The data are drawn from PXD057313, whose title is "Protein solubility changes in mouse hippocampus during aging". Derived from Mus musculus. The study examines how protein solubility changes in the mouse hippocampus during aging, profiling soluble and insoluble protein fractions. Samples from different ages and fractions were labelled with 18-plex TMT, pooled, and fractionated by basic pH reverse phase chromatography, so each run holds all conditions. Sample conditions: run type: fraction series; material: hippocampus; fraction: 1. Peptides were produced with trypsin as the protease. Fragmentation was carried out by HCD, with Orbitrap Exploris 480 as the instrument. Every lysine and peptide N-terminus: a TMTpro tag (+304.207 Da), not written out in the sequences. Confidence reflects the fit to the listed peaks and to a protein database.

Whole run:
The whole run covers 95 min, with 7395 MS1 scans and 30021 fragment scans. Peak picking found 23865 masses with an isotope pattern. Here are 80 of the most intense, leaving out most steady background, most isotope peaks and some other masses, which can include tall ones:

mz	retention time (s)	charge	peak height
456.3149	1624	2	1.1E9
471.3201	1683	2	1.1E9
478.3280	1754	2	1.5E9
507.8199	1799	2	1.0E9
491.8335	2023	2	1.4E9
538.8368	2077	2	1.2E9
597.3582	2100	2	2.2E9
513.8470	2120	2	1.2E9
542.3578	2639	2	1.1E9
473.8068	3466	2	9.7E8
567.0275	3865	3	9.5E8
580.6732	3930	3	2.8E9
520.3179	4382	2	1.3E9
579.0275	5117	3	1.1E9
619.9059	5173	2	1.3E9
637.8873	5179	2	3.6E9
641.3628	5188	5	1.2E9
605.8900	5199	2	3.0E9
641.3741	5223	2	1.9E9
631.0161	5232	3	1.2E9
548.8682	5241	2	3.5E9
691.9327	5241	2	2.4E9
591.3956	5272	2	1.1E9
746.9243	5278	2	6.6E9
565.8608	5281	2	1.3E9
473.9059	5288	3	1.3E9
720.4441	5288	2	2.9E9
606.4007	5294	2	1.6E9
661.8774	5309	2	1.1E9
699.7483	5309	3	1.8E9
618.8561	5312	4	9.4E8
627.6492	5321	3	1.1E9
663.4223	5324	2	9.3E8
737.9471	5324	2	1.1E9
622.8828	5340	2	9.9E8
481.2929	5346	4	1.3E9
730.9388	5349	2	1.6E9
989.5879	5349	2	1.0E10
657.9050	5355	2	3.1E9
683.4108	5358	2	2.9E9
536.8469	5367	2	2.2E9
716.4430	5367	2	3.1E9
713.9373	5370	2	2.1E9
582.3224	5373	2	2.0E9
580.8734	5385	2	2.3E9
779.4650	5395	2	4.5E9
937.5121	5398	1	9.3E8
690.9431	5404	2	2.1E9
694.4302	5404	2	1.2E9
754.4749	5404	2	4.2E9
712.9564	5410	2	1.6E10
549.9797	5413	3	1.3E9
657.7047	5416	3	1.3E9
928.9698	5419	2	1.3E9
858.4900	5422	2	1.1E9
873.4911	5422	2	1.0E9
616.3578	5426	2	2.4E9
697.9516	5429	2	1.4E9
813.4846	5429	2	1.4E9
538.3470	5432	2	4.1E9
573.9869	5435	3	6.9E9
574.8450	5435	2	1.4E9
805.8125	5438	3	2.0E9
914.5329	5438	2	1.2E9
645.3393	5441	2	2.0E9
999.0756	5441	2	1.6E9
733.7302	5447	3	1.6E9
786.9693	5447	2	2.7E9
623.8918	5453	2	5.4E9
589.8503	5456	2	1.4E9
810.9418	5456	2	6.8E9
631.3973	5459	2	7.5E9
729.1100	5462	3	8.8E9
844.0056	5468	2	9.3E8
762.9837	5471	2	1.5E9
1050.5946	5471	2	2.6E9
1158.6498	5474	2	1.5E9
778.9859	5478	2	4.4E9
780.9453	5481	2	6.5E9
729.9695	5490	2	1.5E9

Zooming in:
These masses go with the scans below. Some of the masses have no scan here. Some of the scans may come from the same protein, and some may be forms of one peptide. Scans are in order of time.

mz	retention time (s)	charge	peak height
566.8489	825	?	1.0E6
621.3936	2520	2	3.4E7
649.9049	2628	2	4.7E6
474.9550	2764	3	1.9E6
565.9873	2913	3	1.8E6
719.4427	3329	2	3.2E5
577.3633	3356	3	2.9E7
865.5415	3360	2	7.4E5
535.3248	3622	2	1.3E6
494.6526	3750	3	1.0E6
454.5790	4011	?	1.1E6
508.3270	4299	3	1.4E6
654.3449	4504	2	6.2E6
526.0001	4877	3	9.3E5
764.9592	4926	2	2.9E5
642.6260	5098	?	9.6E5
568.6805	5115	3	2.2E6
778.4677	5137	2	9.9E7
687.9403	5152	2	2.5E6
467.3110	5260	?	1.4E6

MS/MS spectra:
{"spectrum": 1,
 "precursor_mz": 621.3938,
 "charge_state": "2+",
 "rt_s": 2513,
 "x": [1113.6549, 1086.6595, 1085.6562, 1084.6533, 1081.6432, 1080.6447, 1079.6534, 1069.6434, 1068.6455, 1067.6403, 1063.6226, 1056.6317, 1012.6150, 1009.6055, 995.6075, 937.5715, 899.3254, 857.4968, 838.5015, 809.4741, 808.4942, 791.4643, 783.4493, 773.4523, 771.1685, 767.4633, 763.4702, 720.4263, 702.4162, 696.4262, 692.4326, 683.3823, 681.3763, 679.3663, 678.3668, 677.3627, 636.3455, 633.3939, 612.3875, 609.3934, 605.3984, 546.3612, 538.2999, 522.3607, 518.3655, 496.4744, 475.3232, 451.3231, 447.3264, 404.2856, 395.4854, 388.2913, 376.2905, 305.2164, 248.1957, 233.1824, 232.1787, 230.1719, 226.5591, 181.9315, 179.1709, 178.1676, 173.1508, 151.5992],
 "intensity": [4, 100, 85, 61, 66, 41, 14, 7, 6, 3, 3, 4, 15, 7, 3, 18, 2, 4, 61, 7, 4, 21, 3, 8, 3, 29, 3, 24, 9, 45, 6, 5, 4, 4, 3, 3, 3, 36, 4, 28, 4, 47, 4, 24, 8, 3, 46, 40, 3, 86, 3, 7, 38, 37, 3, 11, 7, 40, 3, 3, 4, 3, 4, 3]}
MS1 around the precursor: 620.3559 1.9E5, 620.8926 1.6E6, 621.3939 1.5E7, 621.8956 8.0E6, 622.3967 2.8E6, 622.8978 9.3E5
Peak assignments: 451.3231 y1; 522.3607 y2; 609.3934 y3; 696.4262 y4; 767.4633 y5; 838.5015 y6; 404.2856 b1; 475.3232 b2; 546.3612 b3; 633.3939 b4; 720.4263 b5; 791.4643 b6; 702.4162 b5-H2O; 773.4523 b6-H2O; 376.2905 a1; 447.3264 a2; 518.3655 a3; 605.3984 a4; 692.4326 a5; 763.4702 a6; 612.3875 prec-H2O²⁺; 305.2164 tag ion
First choice: VAASSAK, confident, 99%

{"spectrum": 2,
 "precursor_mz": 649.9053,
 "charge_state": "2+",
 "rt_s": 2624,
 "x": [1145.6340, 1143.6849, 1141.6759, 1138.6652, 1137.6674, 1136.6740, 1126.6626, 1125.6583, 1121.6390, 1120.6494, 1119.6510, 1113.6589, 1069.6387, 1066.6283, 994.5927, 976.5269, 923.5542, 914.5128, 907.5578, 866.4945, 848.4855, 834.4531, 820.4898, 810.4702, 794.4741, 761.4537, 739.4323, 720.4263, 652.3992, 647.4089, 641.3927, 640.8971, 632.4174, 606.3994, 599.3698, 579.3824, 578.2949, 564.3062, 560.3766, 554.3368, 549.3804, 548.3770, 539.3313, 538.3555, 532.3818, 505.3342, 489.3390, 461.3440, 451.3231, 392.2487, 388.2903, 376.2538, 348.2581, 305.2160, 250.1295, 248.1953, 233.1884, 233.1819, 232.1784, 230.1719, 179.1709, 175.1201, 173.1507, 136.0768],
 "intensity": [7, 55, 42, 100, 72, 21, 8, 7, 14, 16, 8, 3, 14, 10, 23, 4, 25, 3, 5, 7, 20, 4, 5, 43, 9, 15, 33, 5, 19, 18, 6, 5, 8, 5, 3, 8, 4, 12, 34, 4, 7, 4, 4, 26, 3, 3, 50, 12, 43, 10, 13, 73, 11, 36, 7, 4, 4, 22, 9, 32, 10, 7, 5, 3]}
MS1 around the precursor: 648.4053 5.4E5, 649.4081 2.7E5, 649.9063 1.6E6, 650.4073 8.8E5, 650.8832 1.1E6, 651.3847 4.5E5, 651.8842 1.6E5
Peak assignments: 451.3231 y1; 538.3555 y2; 652.3992 y3; 739.4323 y4; 810.4702 y5; 923.5542 y6; 376.2538 b1; 489.3390 b2; 560.3766 b3; 647.4089 b4; 761.4537 b5; 848.4855 b6; 348.2581 a1; 461.3440 a2; 532.3818 a3; 820.4898 a6; 640.8971 prec-H2O²⁺; 641.3927 prec-NH3²⁺; 305.2160 tag ion
First choice: AIASNSK, confident, 99%

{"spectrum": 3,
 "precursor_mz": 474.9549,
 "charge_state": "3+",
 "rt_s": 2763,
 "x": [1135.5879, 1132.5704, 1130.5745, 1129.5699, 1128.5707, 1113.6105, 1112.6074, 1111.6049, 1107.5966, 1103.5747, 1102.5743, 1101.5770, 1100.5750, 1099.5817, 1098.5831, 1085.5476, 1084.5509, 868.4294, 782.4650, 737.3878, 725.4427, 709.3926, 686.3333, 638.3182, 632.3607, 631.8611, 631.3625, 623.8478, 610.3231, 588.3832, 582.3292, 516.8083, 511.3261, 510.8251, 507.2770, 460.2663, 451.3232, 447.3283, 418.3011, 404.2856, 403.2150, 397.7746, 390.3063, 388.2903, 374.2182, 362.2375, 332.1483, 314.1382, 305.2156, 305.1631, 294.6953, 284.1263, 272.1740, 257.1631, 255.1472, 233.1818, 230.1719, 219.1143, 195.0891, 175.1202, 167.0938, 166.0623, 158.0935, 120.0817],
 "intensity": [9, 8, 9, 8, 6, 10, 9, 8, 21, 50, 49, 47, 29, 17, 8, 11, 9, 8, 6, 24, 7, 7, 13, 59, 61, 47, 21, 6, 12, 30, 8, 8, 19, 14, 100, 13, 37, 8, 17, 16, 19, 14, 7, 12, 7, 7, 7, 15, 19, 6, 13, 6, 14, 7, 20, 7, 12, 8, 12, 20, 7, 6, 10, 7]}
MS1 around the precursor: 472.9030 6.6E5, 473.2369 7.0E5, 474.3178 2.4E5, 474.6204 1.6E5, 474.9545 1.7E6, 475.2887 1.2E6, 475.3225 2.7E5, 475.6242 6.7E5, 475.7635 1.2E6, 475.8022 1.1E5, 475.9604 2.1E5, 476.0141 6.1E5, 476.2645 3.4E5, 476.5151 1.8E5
Peak assignments: 175.1202 y1; 272.1740 y2; 403.2150 y3; 686.3333 y6; 397.7746 b2²⁺; 510.8251 b4²⁺; 158.0935 y1-NH3; 255.1472 y2-NH3; 305.2156 tag ion
First choice: KGPEMPR, probable, 90%

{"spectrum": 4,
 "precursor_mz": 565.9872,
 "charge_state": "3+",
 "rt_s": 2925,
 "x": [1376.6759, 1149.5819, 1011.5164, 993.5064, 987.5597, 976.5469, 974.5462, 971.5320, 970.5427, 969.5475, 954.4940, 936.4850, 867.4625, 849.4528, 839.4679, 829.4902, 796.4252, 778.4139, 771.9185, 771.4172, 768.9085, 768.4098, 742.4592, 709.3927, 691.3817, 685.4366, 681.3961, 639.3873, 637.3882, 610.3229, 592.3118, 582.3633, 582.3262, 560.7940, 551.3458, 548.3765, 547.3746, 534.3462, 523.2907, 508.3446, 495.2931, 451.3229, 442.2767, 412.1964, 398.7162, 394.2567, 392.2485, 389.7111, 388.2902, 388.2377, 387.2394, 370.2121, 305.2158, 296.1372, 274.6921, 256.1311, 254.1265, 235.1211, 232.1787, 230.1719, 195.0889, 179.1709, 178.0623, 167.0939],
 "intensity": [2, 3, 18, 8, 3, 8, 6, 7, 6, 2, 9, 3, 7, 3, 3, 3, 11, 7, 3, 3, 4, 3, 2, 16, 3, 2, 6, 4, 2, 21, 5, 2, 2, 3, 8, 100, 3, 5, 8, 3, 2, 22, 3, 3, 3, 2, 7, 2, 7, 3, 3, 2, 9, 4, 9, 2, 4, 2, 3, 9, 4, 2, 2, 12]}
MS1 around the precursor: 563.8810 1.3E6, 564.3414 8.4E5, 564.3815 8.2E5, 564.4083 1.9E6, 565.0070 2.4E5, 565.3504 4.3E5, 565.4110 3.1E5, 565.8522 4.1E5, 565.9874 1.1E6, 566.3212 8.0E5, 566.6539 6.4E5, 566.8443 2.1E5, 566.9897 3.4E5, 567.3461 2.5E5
Peak assignments: 451.3229 y1; 548.3765 y2; 274.6921 y2²⁺; 685.4366 y3; 742.4592 y4; 829.4902 y5; 987.5597 y7; 392.2485 b1; 523.2907 b2; 610.3229 b3; 709.3927 b4; 796.4252 b5; 867.4625 b6; 954.4940 b7; 1011.5164 b8; 969.5475 y7-H2O; 970.5427 y7-NH3; 592.3118 b3-H2O; 691.3817 b4-H2O; 778.4139 b5-H2O; 849.4528 b6-H2O; 936.4850 b7-H2O; 993.5064 b8-H2O; 495.2931 a2; 582.3262 a3; 681.3961 a4; 839.4679 a6; 167.0939 GH-CO internal; 195.0889 GH internal; 235.1211 HP internal; 305.2158 tag ion
First choice: SMSVSASGHPK, confident, 99%

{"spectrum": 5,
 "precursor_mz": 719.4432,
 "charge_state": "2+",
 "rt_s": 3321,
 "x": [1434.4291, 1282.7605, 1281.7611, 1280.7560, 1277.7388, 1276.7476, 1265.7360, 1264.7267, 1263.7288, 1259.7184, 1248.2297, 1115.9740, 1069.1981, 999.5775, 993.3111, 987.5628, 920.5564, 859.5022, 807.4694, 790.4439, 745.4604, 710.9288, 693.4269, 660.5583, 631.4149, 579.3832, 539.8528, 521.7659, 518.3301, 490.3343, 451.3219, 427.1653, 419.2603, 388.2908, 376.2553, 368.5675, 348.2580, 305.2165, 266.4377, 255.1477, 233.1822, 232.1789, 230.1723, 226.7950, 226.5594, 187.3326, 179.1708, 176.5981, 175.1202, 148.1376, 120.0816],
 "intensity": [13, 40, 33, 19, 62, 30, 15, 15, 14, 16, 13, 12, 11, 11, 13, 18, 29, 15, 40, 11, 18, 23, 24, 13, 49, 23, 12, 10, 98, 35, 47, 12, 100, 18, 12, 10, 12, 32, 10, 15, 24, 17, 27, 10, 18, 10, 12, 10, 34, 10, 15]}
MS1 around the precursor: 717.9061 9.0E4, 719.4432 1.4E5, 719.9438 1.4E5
Peak assignments: 451.3219 y1; 579.3832 y2; 693.4269 y3; 807.4694 y4; 920.5564 y5; 419.2603 b1; 518.3301 b2; 631.4149 b3; 745.4604 b4; 859.5022 b5; 987.5628 b6; 790.4439 y4-NH3; 490.3343 a2; 710.9288 prec-NH3²⁺; 305.2165 tag ion
First choice: NVINNQK, confident, 99%

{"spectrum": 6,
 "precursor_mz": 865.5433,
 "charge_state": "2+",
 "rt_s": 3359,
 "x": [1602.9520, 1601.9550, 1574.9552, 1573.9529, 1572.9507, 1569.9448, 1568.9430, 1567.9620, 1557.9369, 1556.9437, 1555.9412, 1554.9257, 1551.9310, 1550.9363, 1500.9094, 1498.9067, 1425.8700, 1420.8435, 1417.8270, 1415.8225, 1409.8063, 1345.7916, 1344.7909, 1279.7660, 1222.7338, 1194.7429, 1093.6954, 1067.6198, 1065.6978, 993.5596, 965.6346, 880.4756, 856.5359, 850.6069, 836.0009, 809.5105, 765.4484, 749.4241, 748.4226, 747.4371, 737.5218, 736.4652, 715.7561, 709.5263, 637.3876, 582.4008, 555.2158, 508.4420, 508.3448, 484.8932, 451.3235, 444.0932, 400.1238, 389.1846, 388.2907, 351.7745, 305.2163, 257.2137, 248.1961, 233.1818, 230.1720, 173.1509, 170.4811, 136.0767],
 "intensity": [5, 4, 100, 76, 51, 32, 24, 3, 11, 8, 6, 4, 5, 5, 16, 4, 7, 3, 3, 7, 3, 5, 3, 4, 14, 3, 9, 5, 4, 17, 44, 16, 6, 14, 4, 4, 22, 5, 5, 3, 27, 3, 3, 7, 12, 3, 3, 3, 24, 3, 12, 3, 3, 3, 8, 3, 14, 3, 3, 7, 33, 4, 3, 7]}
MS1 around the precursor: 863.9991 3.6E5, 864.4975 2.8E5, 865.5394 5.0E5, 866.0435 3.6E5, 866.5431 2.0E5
Peak assignments: 451.3235 y1; 508.3448 y2; 637.3876 y3; 765.4484 y4; 880.4756 y5; 993.5596 y6; 737.5218 b1; 850.6069 b2; 965.6346 b3; 1093.6954 b4; 1222.7338 b5; 1279.7660 b6; 747.4371 y4-H2O; 748.4226 y4-NH3; 709.5263 a1; 1065.6978 a4; 1194.7429 a5; 856.5359 prec-H2O²⁺; 305.2163 tag ion
First choice: KIDQEGK, confident, 99%

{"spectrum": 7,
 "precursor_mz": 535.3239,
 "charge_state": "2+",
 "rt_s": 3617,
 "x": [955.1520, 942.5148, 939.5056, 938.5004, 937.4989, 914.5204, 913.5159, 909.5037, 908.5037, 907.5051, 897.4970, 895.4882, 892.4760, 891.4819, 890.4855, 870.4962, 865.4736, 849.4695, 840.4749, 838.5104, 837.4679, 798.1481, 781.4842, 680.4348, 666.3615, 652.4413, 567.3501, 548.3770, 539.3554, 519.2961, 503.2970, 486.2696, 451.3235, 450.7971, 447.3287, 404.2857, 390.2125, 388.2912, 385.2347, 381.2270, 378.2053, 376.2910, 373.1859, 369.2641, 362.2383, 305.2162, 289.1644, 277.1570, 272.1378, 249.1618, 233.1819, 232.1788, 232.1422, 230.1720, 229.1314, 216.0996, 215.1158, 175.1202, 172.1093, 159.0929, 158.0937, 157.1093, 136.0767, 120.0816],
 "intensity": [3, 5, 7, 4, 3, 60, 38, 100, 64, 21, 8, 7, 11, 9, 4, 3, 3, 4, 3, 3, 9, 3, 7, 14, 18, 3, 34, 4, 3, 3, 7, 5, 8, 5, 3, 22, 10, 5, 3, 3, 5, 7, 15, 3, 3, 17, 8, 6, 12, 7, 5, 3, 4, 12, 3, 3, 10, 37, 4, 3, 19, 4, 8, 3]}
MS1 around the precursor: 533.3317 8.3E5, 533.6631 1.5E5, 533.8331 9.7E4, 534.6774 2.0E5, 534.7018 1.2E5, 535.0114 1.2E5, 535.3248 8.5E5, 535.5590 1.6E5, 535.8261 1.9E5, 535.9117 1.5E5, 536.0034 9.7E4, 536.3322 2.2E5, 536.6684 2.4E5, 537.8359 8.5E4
Peak assignments: 175.1202 y1; 232.1422 y2; 289.1644 y3; 390.2125 y4; 503.2970 y5; 666.3615 y6; 404.2857 b1; 567.3501 b2; 680.4348 b3; 781.4842 b4; 838.5104 b5; 157.1093 y1-H2O; 158.0937 y1-NH3; 215.1158 y2-NH3; 272.1378 y3-NH3; 373.1859 y4-NH3; 486.2696 y5-NH3; 376.2910 a1; 539.3554 a2; 652.4413 a3; 216.0996 TGG internal; 378.2053 YIT internal; 136.0767 imm(Y); 305.2162 tag ion
First choice: VYITGGR, confident, 99%

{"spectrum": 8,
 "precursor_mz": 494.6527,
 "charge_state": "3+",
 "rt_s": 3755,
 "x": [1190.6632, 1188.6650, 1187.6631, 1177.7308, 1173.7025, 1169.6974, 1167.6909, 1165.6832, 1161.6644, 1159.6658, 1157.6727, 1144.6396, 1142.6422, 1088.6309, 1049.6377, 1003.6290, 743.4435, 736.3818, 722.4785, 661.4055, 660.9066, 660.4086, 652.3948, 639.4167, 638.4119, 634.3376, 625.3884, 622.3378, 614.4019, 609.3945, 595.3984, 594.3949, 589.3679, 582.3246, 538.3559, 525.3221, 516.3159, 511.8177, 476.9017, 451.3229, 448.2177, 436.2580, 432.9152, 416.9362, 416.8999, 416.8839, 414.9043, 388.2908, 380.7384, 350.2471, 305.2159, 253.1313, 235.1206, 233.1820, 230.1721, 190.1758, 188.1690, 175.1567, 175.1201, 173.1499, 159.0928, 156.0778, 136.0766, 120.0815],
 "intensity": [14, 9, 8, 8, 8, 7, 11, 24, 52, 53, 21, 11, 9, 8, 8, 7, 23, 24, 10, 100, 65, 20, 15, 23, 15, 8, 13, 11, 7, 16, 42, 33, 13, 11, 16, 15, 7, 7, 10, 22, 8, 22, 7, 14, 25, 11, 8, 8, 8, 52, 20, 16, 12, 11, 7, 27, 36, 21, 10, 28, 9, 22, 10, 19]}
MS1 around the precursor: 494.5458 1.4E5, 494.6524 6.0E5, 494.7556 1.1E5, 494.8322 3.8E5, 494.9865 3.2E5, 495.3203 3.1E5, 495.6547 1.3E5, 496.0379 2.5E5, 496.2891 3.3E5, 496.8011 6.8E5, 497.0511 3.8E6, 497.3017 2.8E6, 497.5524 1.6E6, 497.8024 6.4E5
Peak assignments: 451.3229 y1; 538.3559 y2; 609.3945 y3; 722.4785 y4; 380.7384 b4²⁺; 516.3159 b7²⁺; 614.4019 b3-NH3; 743.4435 b4-NH3; 305.2159 tag ion
First choice: VRAEIASK, probable, 90%

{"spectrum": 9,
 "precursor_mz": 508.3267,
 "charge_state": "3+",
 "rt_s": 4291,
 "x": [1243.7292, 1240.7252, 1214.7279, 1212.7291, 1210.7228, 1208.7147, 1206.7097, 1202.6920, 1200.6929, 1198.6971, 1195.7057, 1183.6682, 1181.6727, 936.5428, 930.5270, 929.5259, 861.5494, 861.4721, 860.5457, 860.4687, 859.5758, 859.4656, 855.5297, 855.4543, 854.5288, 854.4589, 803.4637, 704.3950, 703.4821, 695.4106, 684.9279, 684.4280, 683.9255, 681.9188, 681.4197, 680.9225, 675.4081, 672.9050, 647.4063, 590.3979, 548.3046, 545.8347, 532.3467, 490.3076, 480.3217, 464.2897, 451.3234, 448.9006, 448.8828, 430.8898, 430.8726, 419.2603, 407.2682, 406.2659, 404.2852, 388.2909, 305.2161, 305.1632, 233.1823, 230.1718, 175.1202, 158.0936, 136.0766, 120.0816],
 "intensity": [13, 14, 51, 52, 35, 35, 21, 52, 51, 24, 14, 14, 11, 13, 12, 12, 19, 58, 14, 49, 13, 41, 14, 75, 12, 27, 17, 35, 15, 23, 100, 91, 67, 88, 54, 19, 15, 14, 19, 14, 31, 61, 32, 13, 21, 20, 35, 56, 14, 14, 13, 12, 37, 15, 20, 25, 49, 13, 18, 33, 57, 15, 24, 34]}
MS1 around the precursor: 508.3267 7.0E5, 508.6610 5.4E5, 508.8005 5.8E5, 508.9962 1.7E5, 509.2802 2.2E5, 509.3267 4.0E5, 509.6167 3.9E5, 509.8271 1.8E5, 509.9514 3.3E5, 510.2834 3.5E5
Peak assignments: 451.3234 y1; 419.2603 b1; 548.3046 b2; 704.3950 b4; 803.4637 b5; 590.3979 y2-NH3; 703.4821 y3-NH3; 859.5758 y5-NH3; 305.2161 tag ion
First choice: NEVGVLRK, probable, 90%

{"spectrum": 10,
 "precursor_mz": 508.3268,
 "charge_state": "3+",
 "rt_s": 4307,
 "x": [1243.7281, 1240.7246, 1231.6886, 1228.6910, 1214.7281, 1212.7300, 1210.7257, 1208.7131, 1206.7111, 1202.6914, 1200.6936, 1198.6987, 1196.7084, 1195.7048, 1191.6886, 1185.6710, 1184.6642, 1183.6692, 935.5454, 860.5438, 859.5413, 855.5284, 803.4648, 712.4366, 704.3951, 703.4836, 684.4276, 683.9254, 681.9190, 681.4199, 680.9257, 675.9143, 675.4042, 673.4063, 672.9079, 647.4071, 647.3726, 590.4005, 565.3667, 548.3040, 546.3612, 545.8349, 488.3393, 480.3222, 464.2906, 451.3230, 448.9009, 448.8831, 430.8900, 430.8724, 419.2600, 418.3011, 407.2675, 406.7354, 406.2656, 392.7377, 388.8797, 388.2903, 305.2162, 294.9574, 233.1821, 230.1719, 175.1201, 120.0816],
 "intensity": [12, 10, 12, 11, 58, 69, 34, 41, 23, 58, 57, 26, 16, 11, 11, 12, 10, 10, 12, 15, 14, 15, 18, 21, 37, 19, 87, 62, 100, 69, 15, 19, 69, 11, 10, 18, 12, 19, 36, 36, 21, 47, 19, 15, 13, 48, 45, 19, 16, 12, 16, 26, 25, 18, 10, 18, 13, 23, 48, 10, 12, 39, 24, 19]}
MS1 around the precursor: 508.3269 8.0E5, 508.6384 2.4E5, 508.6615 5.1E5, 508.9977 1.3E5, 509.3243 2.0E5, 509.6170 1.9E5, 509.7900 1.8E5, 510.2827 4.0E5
Same precursor as scan 9 and at about the same time. Recurring here: that scan's b1, b2, b4, b5 and y1.
Peak assignments: 451.3230 y1; 488.3393 y6²⁺; 419.2600 b1; 548.3040 b2; 647.3726 b3; 704.3951 b4; 803.4648 b5; 590.4005 y2-NH3; 703.4836 y3-NH3; 305.2162 tag ion
First choice: NEVGVLRK, probable, 90%

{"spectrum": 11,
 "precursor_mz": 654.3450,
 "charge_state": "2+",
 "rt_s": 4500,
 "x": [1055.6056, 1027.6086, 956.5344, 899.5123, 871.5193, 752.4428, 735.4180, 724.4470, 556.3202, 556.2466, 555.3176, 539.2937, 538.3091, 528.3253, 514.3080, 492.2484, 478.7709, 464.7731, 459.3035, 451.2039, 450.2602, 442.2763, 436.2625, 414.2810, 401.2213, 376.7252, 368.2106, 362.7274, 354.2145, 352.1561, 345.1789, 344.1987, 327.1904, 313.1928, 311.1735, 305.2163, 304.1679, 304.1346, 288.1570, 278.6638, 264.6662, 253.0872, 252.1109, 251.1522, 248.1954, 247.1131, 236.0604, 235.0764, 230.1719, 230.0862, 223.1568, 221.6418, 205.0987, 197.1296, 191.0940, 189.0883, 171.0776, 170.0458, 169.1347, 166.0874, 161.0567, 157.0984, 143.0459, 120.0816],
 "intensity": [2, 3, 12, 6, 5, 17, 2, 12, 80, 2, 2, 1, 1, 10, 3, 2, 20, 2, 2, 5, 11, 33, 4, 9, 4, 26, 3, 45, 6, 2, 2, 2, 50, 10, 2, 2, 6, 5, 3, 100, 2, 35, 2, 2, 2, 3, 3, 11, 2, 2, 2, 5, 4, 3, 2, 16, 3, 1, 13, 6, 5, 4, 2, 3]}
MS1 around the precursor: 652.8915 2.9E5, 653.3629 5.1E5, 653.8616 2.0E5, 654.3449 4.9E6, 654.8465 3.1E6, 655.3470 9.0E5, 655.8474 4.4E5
Peak assignments: 253.0872 y2; 352.1561 y3; 556.2466 y5; 442.2763 b1; 556.3202 b2; 752.4428 b4; 376.7252 b4²⁺; 899.5123 b5; 450.2602 b5²⁺; 956.5344 b6; 478.7709 b6²⁺; 1055.6056 b7; 189.0883 y2-CH4SO; 235.0764 y2-H2O; 288.1570 y3-CH4SO; 345.1789 y4-CH4SO; 492.2484 y5-CH4SO; 538.3091 b2-H2O; 539.2937 b2-NH3; 735.4180 b4-NH3; 368.2106 b4-NH3²⁺; 414.2810 a1; 528.3253 a2; 724.4470 a4; 871.5193 a5; 1027.6086 a7; 157.0984 GV internal; 169.1347 PV-CO internal; 197.1296 PV internal; 205.0987 FG internal; 247.1131 VM(ox) internal; 304.1346 GVM(ox) internal; 304.1679 VFG internal; 311.1735 NPV internal; 344.1987 PVF internal; 401.2213 PVFG internal; 451.2039 FGVM(ox) internal; 120.0816 imm(F); 305.2163 tag ion
First choice: HNPVFGVM(ox)S, confident, 99%

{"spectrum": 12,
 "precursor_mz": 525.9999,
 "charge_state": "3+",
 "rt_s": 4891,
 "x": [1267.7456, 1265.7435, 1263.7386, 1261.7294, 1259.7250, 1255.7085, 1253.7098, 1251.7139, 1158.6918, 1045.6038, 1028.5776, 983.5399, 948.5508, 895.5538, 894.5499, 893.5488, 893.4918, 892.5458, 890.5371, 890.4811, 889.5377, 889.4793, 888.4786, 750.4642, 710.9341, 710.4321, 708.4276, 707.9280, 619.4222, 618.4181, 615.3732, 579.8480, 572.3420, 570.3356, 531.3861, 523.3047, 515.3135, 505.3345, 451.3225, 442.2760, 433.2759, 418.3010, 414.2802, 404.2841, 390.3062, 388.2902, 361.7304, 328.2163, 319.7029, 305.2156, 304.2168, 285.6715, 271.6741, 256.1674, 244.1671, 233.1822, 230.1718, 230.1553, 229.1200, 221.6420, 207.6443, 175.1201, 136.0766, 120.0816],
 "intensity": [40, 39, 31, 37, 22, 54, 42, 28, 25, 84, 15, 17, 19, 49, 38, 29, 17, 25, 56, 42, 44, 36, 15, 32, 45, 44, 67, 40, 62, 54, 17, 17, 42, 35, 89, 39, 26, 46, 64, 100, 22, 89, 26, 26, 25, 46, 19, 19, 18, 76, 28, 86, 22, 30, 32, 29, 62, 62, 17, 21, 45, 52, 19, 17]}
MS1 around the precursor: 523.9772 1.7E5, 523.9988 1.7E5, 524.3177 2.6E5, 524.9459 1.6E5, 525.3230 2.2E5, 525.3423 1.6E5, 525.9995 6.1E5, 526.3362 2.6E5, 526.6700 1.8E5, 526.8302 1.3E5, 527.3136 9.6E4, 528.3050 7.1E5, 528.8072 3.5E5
Peak assignments: 451.3225 y1; 304.2168 y2²⁺; 361.7304 y3²⁺; 948.5508 y5; 1045.6038 y6; 523.3047 y6²⁺; 1158.6918 y7; 579.8480 y7²⁺; 418.3010 b1; 531.3861 b2; 1028.5776 y6-NH3; 390.3062 a1; 305.2156 tag ion
First choice: ILPPEDRK, confident, 99%

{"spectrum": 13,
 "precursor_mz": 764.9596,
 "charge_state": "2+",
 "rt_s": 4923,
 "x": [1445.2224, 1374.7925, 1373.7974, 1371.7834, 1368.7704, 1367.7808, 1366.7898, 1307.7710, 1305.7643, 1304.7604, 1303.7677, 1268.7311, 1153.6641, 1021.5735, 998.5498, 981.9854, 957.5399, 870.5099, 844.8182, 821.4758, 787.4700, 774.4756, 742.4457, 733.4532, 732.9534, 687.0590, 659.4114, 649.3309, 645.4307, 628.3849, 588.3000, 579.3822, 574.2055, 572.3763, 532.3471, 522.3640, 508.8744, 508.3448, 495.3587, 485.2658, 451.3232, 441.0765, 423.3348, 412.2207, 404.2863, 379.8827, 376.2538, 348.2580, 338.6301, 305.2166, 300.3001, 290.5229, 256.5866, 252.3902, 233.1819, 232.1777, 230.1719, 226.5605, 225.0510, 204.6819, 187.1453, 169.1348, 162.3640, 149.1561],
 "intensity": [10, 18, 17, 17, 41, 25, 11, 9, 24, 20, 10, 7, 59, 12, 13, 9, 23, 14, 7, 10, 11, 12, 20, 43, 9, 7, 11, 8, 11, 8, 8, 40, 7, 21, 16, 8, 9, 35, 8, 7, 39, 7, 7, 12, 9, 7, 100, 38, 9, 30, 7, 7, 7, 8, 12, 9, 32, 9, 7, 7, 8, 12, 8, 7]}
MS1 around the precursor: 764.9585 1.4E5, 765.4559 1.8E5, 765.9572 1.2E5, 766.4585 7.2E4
Peak assignments: 451.3232 y1; 508.3448 y2; 579.3822 y3; 742.4457 y4; 870.5099 y6; 957.5399 y7; 1153.6641 y9; 376.2538 b1; 572.3763 b3; 659.4114 b4; 787.4700 b6; 1021.5735 b8; 348.2580 a1; 412.2207 PVSGA internal; 305.2166 tag ion
First choice: APVSGAYAGK, confident, 99%

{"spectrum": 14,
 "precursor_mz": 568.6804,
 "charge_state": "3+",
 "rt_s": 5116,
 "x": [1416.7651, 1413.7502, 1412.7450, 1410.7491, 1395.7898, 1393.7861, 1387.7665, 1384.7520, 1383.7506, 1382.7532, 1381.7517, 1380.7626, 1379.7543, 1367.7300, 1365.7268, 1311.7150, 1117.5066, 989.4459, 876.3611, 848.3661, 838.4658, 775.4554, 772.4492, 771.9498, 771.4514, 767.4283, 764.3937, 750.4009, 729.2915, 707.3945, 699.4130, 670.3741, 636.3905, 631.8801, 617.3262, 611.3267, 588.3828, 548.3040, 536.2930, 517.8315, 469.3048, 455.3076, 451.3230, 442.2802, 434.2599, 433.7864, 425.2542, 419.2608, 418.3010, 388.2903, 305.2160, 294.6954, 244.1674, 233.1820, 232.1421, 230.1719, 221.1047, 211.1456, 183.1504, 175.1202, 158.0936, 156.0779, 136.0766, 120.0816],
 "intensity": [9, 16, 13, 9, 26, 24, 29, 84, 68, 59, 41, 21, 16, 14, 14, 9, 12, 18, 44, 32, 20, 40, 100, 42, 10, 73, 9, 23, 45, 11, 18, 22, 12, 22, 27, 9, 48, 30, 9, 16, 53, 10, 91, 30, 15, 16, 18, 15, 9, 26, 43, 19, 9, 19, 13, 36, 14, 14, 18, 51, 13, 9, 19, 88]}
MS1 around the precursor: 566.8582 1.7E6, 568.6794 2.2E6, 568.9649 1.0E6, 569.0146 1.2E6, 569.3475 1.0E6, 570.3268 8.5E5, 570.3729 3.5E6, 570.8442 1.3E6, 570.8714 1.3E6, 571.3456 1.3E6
Peak assignments: 175.1202 y1; 232.1421 y2; 442.2802 y4; 670.3741 y6; 767.4283 y7; 838.4658 y8; 434.2599 b1; 433.7864 b2²⁺; 469.3048 b3²⁺; 517.8315 b4²⁺; 631.8801 b6²⁺; 158.0936 y1-NH3; 425.2542 y4-NH3; 750.4009 y7-NH3; 536.2930 PPMPI internal; 305.2160 tag ion
First choice: EKAPPMPIGR, confident, 99%

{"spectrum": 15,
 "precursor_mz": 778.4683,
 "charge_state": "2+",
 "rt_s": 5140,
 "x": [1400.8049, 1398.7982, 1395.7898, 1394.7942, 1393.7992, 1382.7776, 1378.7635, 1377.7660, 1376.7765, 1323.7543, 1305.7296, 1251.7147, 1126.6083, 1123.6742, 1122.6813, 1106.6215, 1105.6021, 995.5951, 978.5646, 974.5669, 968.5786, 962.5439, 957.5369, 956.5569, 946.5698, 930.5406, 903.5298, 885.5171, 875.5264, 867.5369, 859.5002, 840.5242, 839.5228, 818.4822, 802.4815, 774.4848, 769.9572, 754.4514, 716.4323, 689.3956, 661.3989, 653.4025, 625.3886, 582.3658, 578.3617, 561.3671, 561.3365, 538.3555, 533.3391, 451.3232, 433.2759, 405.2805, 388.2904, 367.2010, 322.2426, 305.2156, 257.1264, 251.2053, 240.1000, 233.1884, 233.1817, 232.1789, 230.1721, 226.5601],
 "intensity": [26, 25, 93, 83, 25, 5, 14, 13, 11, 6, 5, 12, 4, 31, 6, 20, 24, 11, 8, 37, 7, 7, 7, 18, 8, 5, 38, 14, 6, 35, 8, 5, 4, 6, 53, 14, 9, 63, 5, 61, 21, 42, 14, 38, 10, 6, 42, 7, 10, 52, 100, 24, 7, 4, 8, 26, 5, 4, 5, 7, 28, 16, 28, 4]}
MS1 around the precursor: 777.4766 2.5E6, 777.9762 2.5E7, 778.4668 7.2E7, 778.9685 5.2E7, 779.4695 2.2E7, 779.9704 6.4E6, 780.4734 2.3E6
Peak assignments: 451.3232 y1; 582.3658 y2; 653.4025 y3; 754.4514 y4; 867.5369 y5; 995.5951 y6; 433.2759 b1; 561.3365 b2; 689.3956 b3; 802.4815 b4; 903.5298 b5; 974.5669 b6; 1105.6021 b7; 978.5646 y6-NH3; 1106.6215 y7-NH3; 885.5171 b5-H2O; 956.5569 b6-H2O; 957.5369 b6-NH3; 405.2805 a1; 533.3391 a2; 661.3989 a3; 774.4848 a4; 946.5698 a6; 769.9572 prec-NH3²⁺; 257.1264 QQ internal; 305.2156 tag ion
First choice: QQQLTAMK, confident, 99%
Likely also present: QPSVTISSK [z=2] - 538.3555 y2; 625.3886 y3; 716.4323 b4; 839.5228 y5; 1122.6813 y8

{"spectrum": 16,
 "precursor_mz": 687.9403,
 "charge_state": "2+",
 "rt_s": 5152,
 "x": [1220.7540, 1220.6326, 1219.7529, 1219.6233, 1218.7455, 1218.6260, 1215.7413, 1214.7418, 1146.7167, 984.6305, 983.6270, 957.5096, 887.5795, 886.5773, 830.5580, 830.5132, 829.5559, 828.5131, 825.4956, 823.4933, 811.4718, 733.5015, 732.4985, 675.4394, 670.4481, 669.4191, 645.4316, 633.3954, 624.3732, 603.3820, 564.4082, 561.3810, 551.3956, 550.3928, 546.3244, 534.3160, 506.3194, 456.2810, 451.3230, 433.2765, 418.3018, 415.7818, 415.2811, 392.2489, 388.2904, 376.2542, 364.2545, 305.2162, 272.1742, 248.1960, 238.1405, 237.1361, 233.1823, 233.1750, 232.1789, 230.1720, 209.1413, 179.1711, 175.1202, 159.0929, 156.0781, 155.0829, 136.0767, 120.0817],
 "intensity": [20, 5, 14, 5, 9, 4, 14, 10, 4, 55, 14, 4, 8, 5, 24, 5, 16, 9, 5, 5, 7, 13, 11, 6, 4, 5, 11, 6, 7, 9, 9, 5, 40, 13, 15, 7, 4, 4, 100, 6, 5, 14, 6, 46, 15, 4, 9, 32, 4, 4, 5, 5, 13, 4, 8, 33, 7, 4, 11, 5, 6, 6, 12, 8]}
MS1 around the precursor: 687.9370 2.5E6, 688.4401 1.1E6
Peak assignments: 451.3230 y1; 564.4082 y2; 732.4985 y4; 829.5559 y5; 415.2811 y5²⁺; 886.5773 y6; 983.6270 y7; 392.2489 b1; 546.3244 b3; 811.4718 b6; 364.2545 a1; 305.2162 tag ion
First choice: SPGPPALK, confident, 99%

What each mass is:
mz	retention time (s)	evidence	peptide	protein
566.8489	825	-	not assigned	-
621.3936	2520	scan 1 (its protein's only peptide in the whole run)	VAASSAK	Auh (rests on one peptide)
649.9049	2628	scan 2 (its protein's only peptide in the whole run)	AIASNSK	Erlin2 (or a close relative) (rests on one peptide)
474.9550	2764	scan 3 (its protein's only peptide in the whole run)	KGPEMPR	Lmtk3 (rests on one peptide)
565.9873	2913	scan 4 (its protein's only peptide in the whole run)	SMSVSASGHPK	Mark3 (rests on one peptide)
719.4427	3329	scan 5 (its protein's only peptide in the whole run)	NVINNQK	Atp9a (rests on one peptide)
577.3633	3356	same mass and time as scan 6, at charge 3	KIDQEGK	Acad9
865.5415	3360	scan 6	KIDQEGK	Acad9
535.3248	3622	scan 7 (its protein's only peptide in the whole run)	VYITGGR	Enc1 (rests on one peptide)
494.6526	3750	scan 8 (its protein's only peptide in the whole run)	VRAEIASK	Ik (rests on one peptide)
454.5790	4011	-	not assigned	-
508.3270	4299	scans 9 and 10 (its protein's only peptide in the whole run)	NEVGVLRK	Braf (rests on one peptide)
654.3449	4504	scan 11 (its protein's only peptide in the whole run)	HNPVFGVM(ox)S	Actr3 (or a close relative) (rests on one peptide)
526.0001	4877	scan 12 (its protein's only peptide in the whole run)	ILPPEDRK	Ndufaf4 (rests on one peptide)
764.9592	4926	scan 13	APVSGAYAGK	Ccp110
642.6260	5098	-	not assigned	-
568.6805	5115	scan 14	EKAPPMPIGR	Ccp110
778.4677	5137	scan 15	QQQLTAMK	Myh9 (or a close relative)
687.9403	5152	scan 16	SPGPPALK	Irf2bp1
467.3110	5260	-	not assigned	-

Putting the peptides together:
- Scans 13 and 14: 2 peptides of Centriolar coiled-coil protein of 110 kDa (Ccp110, Q7TSH4). These scans cover residues 274-283 and 984-993 of its 1004 residues.